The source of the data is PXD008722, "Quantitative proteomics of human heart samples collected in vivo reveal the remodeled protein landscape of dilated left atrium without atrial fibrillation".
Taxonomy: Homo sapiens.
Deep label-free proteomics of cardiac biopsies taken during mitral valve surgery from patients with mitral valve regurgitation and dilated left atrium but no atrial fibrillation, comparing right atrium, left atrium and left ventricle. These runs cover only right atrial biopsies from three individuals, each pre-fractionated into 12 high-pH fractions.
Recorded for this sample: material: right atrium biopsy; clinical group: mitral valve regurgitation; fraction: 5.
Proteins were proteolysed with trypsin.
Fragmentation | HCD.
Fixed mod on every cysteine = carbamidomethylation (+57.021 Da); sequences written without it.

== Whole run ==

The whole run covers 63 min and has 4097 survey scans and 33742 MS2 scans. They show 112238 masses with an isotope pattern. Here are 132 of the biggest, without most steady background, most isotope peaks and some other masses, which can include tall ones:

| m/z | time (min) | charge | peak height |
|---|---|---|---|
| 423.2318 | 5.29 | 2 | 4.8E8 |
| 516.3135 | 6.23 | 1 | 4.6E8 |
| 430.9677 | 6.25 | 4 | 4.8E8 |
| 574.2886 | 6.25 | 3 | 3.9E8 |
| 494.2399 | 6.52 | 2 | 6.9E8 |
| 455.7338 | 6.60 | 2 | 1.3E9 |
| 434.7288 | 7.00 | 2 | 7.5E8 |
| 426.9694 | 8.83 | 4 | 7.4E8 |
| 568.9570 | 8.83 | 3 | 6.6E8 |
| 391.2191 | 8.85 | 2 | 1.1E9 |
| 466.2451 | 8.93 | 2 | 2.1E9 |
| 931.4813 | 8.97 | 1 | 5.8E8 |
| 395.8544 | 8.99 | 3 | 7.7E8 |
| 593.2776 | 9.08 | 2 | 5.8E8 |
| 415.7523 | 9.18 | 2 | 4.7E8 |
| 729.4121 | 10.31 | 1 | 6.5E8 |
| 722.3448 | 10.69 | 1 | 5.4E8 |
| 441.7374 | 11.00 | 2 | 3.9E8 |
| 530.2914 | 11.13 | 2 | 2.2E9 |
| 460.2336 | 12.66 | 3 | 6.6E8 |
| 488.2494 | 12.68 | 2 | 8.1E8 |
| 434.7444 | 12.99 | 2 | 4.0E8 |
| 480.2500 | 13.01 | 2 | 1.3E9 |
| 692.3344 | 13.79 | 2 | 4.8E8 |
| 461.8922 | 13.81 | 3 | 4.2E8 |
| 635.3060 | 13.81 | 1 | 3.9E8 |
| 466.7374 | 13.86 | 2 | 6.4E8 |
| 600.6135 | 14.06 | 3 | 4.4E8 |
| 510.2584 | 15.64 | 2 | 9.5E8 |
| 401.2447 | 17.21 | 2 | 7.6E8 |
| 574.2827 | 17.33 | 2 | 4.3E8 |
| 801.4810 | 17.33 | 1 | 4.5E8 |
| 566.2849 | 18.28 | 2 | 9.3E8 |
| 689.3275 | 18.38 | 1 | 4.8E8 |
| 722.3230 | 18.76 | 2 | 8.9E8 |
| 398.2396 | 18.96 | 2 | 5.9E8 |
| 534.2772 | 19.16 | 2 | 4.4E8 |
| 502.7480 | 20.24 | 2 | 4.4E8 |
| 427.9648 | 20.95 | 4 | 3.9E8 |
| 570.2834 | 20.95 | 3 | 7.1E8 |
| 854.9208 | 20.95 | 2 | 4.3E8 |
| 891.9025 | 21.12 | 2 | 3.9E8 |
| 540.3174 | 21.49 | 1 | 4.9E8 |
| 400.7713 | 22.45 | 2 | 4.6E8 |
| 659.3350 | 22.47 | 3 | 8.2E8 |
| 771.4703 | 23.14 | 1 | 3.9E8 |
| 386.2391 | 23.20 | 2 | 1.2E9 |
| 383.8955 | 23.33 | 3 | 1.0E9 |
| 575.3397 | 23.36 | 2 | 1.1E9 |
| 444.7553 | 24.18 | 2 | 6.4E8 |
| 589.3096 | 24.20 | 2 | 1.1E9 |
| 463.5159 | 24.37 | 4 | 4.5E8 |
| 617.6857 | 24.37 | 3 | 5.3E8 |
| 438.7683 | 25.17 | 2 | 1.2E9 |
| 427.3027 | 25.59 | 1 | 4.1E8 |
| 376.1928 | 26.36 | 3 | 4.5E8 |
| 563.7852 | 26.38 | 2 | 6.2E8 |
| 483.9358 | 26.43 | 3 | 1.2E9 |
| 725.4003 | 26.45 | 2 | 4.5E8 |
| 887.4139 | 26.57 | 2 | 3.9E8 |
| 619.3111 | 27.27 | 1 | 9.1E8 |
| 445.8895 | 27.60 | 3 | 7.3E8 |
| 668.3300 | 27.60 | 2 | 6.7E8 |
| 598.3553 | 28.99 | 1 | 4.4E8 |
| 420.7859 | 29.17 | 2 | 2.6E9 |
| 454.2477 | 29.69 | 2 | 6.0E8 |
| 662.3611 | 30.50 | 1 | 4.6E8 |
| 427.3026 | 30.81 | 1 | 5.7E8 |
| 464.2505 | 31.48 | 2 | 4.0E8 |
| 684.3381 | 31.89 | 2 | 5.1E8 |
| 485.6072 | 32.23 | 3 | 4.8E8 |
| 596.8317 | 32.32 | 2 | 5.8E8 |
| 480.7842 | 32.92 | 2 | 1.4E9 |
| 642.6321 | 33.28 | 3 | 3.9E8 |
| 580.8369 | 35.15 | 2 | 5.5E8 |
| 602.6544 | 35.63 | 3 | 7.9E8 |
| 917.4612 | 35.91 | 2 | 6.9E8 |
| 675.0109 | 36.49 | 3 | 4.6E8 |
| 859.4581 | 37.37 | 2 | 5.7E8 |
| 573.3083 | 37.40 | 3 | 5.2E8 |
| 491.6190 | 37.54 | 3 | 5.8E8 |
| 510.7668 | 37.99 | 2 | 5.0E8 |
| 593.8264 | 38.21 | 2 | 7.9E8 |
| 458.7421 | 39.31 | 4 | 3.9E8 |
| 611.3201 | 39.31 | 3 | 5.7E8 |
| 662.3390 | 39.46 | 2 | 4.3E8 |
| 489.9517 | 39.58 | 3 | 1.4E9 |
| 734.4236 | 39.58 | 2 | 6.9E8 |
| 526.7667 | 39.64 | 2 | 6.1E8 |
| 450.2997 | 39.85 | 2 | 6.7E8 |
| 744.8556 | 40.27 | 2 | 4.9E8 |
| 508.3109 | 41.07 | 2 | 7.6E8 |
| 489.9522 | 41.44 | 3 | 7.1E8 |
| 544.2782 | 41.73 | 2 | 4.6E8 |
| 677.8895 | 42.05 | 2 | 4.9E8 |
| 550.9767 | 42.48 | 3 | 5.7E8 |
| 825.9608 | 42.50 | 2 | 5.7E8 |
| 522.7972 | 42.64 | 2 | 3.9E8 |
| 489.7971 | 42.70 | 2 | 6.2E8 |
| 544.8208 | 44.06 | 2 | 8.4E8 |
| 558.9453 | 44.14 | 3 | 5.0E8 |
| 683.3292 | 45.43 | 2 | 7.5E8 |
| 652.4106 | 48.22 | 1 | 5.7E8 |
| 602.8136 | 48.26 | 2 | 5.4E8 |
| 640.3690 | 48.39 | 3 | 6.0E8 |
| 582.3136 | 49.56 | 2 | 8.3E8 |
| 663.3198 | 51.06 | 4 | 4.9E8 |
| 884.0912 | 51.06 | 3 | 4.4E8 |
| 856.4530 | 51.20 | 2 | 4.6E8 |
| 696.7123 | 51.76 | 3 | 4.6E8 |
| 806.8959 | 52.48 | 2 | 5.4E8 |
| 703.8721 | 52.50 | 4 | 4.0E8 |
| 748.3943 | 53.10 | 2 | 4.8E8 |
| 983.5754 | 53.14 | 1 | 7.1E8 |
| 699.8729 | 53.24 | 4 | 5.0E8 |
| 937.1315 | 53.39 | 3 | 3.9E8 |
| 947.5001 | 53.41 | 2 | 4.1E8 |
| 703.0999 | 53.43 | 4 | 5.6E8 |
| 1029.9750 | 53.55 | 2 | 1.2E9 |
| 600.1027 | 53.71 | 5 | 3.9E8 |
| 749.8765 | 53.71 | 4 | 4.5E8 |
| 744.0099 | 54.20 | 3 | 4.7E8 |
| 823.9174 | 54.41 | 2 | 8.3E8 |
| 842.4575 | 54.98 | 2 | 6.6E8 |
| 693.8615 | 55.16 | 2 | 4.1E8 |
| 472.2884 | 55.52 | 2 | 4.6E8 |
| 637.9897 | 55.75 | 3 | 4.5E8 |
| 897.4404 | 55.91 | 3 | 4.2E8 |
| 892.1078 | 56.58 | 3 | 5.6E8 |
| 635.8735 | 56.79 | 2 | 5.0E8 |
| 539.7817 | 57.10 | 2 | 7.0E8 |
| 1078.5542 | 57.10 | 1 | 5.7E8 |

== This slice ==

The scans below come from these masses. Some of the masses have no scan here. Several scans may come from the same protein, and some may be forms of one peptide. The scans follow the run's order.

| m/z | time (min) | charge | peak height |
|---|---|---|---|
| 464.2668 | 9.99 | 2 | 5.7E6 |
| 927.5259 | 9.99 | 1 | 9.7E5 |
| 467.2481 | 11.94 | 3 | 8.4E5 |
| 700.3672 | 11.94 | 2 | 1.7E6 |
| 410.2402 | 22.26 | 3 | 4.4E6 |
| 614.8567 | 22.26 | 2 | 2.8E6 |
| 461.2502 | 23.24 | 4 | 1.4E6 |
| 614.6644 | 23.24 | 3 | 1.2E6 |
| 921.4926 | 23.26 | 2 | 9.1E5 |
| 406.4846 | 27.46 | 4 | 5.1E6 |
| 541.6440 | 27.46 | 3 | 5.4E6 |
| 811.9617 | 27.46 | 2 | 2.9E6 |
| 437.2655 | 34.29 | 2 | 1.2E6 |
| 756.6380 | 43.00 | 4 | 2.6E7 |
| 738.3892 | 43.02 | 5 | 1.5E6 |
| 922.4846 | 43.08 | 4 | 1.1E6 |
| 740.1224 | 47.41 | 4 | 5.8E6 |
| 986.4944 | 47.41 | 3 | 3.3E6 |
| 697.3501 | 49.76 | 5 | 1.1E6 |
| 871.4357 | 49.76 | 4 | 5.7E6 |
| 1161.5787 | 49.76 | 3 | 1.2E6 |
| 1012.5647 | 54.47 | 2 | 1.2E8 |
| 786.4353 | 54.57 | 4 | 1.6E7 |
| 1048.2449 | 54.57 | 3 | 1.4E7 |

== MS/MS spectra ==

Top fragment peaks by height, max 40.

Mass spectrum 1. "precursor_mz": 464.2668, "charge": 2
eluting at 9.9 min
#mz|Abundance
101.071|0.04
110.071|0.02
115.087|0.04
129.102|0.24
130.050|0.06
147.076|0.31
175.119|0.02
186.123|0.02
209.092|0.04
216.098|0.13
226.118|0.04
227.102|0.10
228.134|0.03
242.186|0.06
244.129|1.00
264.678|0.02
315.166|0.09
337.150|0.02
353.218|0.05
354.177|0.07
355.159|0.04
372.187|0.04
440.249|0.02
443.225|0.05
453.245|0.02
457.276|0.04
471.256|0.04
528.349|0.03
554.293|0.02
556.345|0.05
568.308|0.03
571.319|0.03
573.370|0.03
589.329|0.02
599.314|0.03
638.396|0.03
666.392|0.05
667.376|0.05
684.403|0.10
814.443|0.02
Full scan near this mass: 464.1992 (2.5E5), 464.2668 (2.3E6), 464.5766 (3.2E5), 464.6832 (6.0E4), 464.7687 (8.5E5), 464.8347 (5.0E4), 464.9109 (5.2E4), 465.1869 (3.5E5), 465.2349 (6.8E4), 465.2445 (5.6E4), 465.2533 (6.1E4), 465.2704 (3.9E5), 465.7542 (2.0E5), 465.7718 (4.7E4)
Marked peaks: 244.129 [y2], 147.076 [y1], 216.098 [internal-SQ], 227.102 [y2-NH3], 684.403 [b6], 315.166 [internal-SQV], 354.177 [y3-H2O], 130.050 [y1-NH3], 242.186 [b2], 443.225 [internal-SQVQ], 667.376 [b6-NH3], 666.392 [b6-H2O], 556.345 [b5], 101.071 [Imm-Q], 457.276 [b4], 226.118 [y2-H2O], 471.256 [y4], 372.187 [y3], 355.159 [y3-NH3], 228.134 [internal-QV], 599.314 [y5], 528.349 [a5], 453.245 [y4-H2O], 440.249 [b4-NH3], 814.443 [y7]
Top hit: LKSQVQPQ
Confidence in the match: very strong
Protein: Lambda-crystallin homolog (CRYL1, Q9Y2S2)

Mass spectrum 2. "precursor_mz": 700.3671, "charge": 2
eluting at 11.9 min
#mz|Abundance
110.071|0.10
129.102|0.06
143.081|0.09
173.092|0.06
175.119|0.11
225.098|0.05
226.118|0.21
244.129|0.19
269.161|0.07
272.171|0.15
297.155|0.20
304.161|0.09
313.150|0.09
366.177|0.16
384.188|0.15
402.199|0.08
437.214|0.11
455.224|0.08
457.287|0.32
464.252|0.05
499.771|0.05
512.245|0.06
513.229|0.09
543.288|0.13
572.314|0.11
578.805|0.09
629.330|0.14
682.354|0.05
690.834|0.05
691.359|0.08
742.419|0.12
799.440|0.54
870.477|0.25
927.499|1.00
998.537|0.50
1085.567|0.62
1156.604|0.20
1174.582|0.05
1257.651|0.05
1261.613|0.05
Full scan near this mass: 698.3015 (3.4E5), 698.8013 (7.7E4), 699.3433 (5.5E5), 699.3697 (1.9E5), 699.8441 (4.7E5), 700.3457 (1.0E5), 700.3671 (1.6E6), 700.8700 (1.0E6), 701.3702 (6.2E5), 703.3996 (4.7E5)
Marked peaks: 927.499 [y10], 1085.567 [y12], 799.440 [y8], 998.537 [y11], 457.287 [y4], 870.477 [y9], 226.118 [b3-H2O], 1156.604 [y13], 297.155 [b4-H2O], 244.129 [b3], 384.188 [b5-H2O], 272.171 [y2], 629.330 [y14²⁺], 543.288 [y12²⁺], 742.419 [y7], 572.314 [y5], 175.119 [y1], 578.805 [y13²⁺], 143.081 [b2], 455.224 [b6-H2O], 691.359 [prec-H2O²⁺], 402.199 [b5], 512.245 [b7-H2O], 173.092 [internal-AT], 464.252 [y10²⁺], 1257.651 [y14], 499.771 [y11²⁺]
Top hit: AATASAGAGGIDGKPR
Confidence in the match: very strong
Protein: Mitochondrial 2-oxoglutarate/malate carrier protein (SLC25A11, Q02978)

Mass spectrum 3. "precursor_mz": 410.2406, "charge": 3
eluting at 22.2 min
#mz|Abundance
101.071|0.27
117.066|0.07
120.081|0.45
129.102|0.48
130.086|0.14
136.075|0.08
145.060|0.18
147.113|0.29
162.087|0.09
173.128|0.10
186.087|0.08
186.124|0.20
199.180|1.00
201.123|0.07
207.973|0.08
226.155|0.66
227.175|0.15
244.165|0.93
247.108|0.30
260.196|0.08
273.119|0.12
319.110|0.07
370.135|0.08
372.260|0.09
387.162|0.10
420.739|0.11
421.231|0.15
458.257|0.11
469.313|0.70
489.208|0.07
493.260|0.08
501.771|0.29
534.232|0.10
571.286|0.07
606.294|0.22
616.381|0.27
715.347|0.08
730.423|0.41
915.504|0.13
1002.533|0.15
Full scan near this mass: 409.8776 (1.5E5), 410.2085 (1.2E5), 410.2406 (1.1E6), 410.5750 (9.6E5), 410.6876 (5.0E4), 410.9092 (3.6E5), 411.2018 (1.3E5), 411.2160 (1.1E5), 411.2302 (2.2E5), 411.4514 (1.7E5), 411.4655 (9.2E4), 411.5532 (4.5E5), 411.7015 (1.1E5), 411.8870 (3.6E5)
Marked peaks: 199.180 [a2], 244.165 [y2], 469.313 [y4], 226.155 [y2-H2O], 129.102 [y1-H2O], 120.081 [Imm-F], 730.423 [y6], 501.771 [y9²⁺], 147.113 [y1], 616.381 [y5], 101.071 [Imm-Q], 145.060 [internal-SG], 1002.533 [y9], 421.231 [y7-NH3²⁺], 227.175 [b2], 130.086 [y1-NH3], 915.504 [y8], 273.119 [internal-SGQ], 458.257 [y8²⁺], 387.162 [internal-SGQN], 173.128 [internal-IS-CO], 372.260 [y3], 186.087 [internal-GQ], 493.260 [y9-NH3²⁺], 201.123 [internal-IS], 117.066 [internal-SG-CO]
Top hit: IISGQNFPKPK
Confidence in the match: very strong
Protein: Inactive phospholipase C-like protein 1 (PLCL1, Q15111) (or a close relative)

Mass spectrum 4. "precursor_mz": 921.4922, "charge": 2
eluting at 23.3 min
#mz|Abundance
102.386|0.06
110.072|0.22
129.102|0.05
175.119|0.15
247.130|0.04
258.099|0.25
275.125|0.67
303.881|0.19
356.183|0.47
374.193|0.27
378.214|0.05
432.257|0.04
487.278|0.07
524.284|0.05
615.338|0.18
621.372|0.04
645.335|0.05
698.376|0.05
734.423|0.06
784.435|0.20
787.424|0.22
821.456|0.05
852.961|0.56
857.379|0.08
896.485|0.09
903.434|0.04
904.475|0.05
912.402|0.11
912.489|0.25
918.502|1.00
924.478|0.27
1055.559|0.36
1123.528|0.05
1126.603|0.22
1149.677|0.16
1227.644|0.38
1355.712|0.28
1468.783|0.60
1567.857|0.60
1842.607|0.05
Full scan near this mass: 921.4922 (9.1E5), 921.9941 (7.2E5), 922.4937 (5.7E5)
Marked peaks: 918.502 [y8], 275.125 [b2], 1567.857 [y14], 1468.783 [y13], 852.961 [y15²⁺], 356.183 [b3-H2O], 1227.644 [y11], 1055.559 [y9], 1355.712 [y12], 374.193 [b3], 924.478 [b8], 912.489 [prec-H2O²⁺], 110.072 [Imm-H], 1126.603 [y10], 787.424 [b7], 784.435 [y14²⁺], 615.338 [b5], 175.119 [y1], 896.485 [a8], 487.278 [b4], 734.423 [y6], 698.376 [b6-H2O], 524.284 [y4], 821.456 [y7], 247.130 [a2]
Top hit: HHVLQTAHPSPLSVYR
Confidence in the match: very strong
Protein: Uracil-DNA glycosylase (UNG, P13051)

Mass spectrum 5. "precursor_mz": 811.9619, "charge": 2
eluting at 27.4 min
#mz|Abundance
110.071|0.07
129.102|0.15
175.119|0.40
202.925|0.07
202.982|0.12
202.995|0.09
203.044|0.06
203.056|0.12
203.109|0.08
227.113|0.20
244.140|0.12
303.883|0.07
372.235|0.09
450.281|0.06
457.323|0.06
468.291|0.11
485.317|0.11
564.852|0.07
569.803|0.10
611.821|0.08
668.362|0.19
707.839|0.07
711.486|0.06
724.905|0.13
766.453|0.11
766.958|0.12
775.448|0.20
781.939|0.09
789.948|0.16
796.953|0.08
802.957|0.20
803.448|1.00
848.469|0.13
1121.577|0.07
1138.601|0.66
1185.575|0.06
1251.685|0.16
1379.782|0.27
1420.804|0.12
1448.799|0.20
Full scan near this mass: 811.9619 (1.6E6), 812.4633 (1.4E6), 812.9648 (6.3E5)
Marked peaks: 803.448 [prec-NH3²⁺], 1138.601 [y9], 175.119 [y1], 1379.782 [y11], 775.448 [y6], 802.957 [prec-H2O²⁺], 1448.799 [b12], 227.113 [b2-NH3], 668.362 [b11²⁺], 1251.685 [y10], 724.905 [b12²⁺], 848.469 [b7], 1420.804 [a12], 244.140 [b2], 468.291 [b4-NH3], 485.317 [b4], 569.803 [y9²⁺], 372.235 [b3], 611.821 [b10²⁺], 110.071 [Imm-H], 1121.577 [b9], 457.323 [a4]
Top hit: SRKLPHELCTLIR
Confidence in the match: very strong
Protein: Mitochondrial-processing peptidase subunit alpha (PMPCA, Q10713)

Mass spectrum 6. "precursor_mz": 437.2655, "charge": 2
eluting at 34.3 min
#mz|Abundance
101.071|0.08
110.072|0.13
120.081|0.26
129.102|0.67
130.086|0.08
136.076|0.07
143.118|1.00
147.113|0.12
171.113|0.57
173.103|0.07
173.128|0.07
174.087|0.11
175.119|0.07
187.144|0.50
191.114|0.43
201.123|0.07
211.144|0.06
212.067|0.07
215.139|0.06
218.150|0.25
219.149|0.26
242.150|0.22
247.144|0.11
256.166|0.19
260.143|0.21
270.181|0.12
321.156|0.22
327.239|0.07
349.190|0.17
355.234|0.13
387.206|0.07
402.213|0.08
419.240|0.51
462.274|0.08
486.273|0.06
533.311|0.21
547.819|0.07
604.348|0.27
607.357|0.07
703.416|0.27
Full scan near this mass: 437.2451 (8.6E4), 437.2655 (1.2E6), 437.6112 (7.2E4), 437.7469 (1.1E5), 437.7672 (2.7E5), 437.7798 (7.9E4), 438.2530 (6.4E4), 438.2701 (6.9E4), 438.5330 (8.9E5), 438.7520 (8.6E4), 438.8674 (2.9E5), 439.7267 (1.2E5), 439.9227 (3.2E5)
Marked peaks: 143.118 [a2], 171.113 [b2], 604.348 [y6], 703.416 [y7], 218.150 [y2], 242.150 [internal-VAA], 533.311 [y5], 256.166 [internal-AAL], 349.190 [y3], 355.234 [internal-VAAL], 270.181 [b3], 462.274 [y4], 387.206 [internal-AALM], 201.123 [y2-NH3]
Top hit: AVVAALMKA
Confidence in the match: very strong
Protein: Signal recognition particle receptor subunit alpha (SRPRA, P08240)

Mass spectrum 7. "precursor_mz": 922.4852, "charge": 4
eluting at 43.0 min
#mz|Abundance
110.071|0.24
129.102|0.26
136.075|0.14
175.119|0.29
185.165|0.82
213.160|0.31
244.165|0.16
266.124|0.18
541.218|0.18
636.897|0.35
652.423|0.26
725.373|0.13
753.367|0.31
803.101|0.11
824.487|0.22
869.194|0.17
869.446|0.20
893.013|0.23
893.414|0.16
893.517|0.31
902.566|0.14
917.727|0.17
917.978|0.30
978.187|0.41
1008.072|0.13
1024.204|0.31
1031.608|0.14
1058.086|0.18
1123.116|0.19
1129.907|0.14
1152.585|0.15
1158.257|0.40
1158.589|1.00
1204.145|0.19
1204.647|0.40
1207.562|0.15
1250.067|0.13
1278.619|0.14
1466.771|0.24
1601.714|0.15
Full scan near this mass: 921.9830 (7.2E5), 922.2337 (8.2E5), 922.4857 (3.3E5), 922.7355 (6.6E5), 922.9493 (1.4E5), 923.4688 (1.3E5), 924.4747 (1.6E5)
Marked peaks: 1158.589 [y31³⁺ M+1], 185.165 [a2], 978.187 [y26³⁺], 1158.257 [y31³⁺], 1204.647 [y19²⁺ M+1], 636.897 [y10²⁺], 893.517 [y14²⁺ M+1], 213.160 [b2], 753.367 [b7], 917.978 [prec-NH3⁴⁺ M+1], 175.119 [y1], 652.423 [y5], 110.071 [Imm-H], 1466.771 [y26²⁺], 893.013 [y14²⁺], 824.487 [y13²⁺], 1204.145 [y19²⁺], 266.124 [internal-QH], 1058.086 [y17²⁺], 917.727 [prec-NH3⁴⁺], 1031.608 [y8], 1278.619 [b14], 902.566 [y7], 136.075 [Imm-Y], 725.373 [a7], 803.101 [y19³⁺]
Top hit: LVSGMQHPGSAGGVYETTQHFIDIKEHLHIVKR at M+2
Confidence in the match: strong
Protein: Protein ERGIC-53 (LMAN1, P49257)

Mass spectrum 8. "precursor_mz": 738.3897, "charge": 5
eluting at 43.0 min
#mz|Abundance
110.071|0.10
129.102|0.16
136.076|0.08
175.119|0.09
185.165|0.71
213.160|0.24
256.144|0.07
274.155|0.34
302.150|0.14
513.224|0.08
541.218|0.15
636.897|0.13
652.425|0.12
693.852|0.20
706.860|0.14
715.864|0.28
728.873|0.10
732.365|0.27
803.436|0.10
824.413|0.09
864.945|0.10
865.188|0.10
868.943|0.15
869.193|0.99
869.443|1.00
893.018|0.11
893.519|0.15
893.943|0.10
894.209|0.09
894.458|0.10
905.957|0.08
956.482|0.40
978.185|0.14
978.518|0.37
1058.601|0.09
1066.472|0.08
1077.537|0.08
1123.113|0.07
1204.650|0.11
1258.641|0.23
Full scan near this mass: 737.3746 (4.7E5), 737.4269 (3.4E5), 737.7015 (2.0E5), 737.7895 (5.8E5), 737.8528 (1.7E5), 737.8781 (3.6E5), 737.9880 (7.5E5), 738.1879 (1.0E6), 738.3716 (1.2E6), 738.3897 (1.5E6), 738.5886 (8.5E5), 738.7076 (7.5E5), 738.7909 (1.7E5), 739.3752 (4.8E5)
Marked peaks: 185.165 [a2], 978.518 [y26³⁺ M+1], 213.160 [b2], 893.519 [y14²⁺ M+1], 978.185 [y26³⁺], 636.897 [y10²⁺], 652.425 [y5], 893.018 [y14²⁺], 110.071 [Imm-H], 175.119 [y1], 136.076 [Imm-Y]
Top hit: LVSGMQHPGSAGGVYETTQHFIDIKEHLHIVKR at M+3
Confidence in the match: weak
Protein: Protein ERGIC-53 (LMAN1, P49257), if the peptide is right

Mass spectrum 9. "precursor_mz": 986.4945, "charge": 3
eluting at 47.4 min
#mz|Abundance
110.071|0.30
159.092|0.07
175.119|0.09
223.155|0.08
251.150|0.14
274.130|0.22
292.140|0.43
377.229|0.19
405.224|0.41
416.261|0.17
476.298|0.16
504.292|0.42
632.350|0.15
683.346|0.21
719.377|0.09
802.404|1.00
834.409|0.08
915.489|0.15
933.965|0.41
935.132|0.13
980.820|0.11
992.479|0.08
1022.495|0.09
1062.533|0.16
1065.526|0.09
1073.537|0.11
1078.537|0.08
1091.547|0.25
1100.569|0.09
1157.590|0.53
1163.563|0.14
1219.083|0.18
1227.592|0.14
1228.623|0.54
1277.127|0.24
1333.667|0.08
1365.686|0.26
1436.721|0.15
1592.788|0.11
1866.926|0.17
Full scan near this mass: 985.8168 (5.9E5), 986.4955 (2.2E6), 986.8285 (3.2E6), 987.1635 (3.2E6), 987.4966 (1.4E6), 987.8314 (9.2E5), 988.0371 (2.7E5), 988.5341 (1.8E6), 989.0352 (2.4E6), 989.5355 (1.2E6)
Marked peaks: 802.404 [y7], 1228.623 [y12], 1157.590 [y11], 292.140 [b3], 504.292 [b5], 933.965 [y17²⁺], 405.224 [b4], 110.071 [Imm-H], 1365.686 [y13], 1091.547 [b11], 1277.127 [y24²⁺], 274.130 [b3-H2O], 683.346 [y13²⁺], 377.229 [a4], 1219.083 [y23-NH3²⁺], 416.261 [y3], 1866.926 [y17], 1062.533 [y20²⁺], 476.298 [a5], 1436.721 [y14], 915.489 [y8], 632.350 [b6], 1227.592 [y23²⁺], 1163.563 [y22²⁺], 251.150 [internal-HL], 935.132 [y26³⁺], 1073.537 [b11-H2O], 1592.788 [b15], 980.820 [prec-NH3³⁺], 1100.569 [y10], 175.119 [y1], 719.377 [b7], 834.409 [b8], 992.479 [b10], 1078.537 [b21²⁺], 1333.667 [y25²⁺], 223.155 [internal-HL-CO], 159.092 [Imm-W]
Top hit: GPHLVQSDGTVPFWAHAGNAIPSSDQIR
Confidence in the match: very strong
Protein: Protein ERGIC-53 (LMAN1, P49257)

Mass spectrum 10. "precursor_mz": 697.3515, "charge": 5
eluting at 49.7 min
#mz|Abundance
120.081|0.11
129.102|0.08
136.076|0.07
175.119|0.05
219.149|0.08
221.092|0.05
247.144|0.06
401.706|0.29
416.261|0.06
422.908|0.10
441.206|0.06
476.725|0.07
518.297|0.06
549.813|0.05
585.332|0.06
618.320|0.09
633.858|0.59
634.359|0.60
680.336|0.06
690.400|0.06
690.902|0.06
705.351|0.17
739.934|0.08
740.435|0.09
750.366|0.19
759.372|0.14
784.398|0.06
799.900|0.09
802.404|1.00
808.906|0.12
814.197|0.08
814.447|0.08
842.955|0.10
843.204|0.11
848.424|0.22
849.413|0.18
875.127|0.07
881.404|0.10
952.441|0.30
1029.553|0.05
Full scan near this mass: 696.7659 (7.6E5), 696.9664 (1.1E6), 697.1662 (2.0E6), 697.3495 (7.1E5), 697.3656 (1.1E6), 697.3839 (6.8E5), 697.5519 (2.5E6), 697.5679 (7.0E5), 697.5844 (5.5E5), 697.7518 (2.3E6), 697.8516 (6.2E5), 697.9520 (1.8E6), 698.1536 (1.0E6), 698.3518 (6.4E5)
Relative to scan 9, the neutral mass is about 525.26 Da heavier. Recurring here: scan 9's y1, y3 and y7. Moved by the same mass: scan 9's b5 to 1029.553 (b9 here).
Marked peaks: 802.404 [y7], 401.706 [y7²⁺], 848.424 [b16-H2O²⁺], 750.366 [b14-H2O²⁺], 705.351 [y6], 759.372 [b14²⁺], 808.906 [b15²⁺], 120.081 [Imm-F], 799.900 [b15-H2O²⁺], 618.320 [y5], 136.076 [Imm-Y], 784.398 [y7-H2O], 416.261 [y3], 680.336 [b6], 175.119 [y1], 1029.553 [b9]
Top hit: YSFKGPHLVQSDGTVPFWAHAGNAIPSSDQIR
Confidence in the match: strong
Protein: Protein ERGIC-53 (LMAN1, P49257)

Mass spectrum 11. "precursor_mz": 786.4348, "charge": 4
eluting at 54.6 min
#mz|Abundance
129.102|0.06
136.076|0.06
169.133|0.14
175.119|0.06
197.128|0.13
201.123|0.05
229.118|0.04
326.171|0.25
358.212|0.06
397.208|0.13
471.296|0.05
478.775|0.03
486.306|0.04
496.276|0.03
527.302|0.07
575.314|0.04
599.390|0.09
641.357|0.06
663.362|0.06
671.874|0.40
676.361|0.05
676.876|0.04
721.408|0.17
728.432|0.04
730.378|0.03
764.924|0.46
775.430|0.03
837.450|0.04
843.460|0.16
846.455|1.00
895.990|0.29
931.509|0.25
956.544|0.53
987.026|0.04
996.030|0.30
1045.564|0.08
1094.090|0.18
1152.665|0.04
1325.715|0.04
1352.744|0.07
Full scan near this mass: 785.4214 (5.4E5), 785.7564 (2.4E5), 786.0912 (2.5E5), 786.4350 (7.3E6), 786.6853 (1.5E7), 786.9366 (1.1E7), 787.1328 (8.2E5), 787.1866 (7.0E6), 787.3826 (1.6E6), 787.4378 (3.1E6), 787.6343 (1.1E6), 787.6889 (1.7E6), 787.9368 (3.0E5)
Marked peaks: 846.455 [y16²⁺], 956.544 [b8], 764.924 [y15²⁺], 671.874 [y13²⁺], 996.030 [y19²⁺], 895.990 [y17²⁺], 326.171 [internal-PVE], 931.509 [y18²⁺], 1094.090 [y21²⁺], 721.408 [y14²⁺], 843.460 [b7], 169.133 [internal-PV-CO], 397.208 [internal-PVEA], 197.128 [internal-PV], 1045.564 [y20²⁺], 527.302 [b9²⁺], 1352.744 [b12], 136.076 [Imm-Y], 175.119 [y1], 358.212 [internal-PFL], 641.357 [b11²⁺], 663.362 [y13-NH3²⁺], 201.123 [a2], 471.296 [internal-PFLL], 676.361 [y6], 676.876 [b12²⁺], 837.450 [y16-H2O²⁺], 1325.715 [y13-NH3], 1152.665 [b10], 575.314 [y5], 229.118 [b2], 486.306 [internal-KPFL], 987.026 [y19-H2O²⁺], 775.430 [y7], 730.378 [b6], 496.276 [internal-PVEAV], 478.775 [b8²⁺]
Top hit: DLEKPFLLPVEAVYSVPGRGTVVTGTLER
Confidence in the match: very strong
Protein: Elongation factor Tu, mitochondrial (TUFM, P49411)

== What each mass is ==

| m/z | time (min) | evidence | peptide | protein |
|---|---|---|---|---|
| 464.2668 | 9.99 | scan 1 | LKSQVQPQ | CRYL1 |
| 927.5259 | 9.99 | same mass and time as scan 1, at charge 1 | LKSQVQPQ | CRYL1 |
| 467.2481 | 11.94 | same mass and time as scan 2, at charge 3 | AATASAGAGGIDGKPR | SLC25A11 |
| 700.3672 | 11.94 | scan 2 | AATASAGAGGIDGKPR | SLC25A11 |
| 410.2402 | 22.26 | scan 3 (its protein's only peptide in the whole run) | IISGQNFPKPK | PLCL1 (or a close relative) (rests on one peptide) |
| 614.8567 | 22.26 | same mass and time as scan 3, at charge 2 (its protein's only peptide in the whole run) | IISGQNFPKPK | PLCL1 (or a close relative) (rests on one peptide) |
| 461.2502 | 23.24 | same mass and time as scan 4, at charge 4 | HHVLQTAHPSPLSVYR | UNG |
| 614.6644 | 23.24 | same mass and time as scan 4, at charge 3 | HHVLQTAHPSPLSVYR | UNG |
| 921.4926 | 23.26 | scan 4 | HHVLQTAHPSPLSVYR | UNG |
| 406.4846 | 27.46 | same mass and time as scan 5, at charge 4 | SRKLPHELCTLIR | PMPCA |
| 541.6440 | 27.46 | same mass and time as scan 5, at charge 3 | SRKLPHELCTLIR | PMPCA |
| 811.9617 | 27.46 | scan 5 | SRKLPHELCTLIR | PMPCA |
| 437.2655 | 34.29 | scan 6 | AVVAALMKA | SRPRA |
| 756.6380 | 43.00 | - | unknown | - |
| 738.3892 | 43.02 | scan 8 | LVSGMQHPGSAGGVYETTQHFIDIKEHLHIVKR at M+3 (uncertain) | LMAN1, if the peptide is right |
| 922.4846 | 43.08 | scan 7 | LVSGMQHPGSAGGVYETTQHFIDIKEHLHIVKR at M+2 | LMAN1 |
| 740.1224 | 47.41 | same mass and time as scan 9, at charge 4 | GPHLVQSDGTVPFWAHAGNAIPSSDQIR | LMAN1 |
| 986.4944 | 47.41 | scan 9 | GPHLVQSDGTVPFWAHAGNAIPSSDQIR | LMAN1 |
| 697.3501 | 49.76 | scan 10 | YSFKGPHLVQSDGTVPFWAHAGNAIPSSDQIR | LMAN1 |
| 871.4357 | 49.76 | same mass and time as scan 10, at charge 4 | YSFKGPHLVQSDGTVPFWAHAGNAIPSSDQIR | LMAN1 |
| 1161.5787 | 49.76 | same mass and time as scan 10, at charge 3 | YSFKGPHLVQSDGTVPFWAHAGNAIPSSDQIR | LMAN1 |
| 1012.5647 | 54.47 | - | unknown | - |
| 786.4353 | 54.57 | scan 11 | DLEKPFLLPVEAVYSVPGRGTVVTGTLER | TUFM |
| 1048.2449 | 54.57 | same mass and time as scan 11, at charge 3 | DLEKPFLLPVEAVYSVPGRGTVVTGTLER | TUFM |

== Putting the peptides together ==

- Scans 7, 9 and 10: 3 peptides of Protein ERGIC-53 (LMAN1, P49257). These scans cover residues 50-81 and 416-448 of its 510 residues. Scan 8 may belong here too.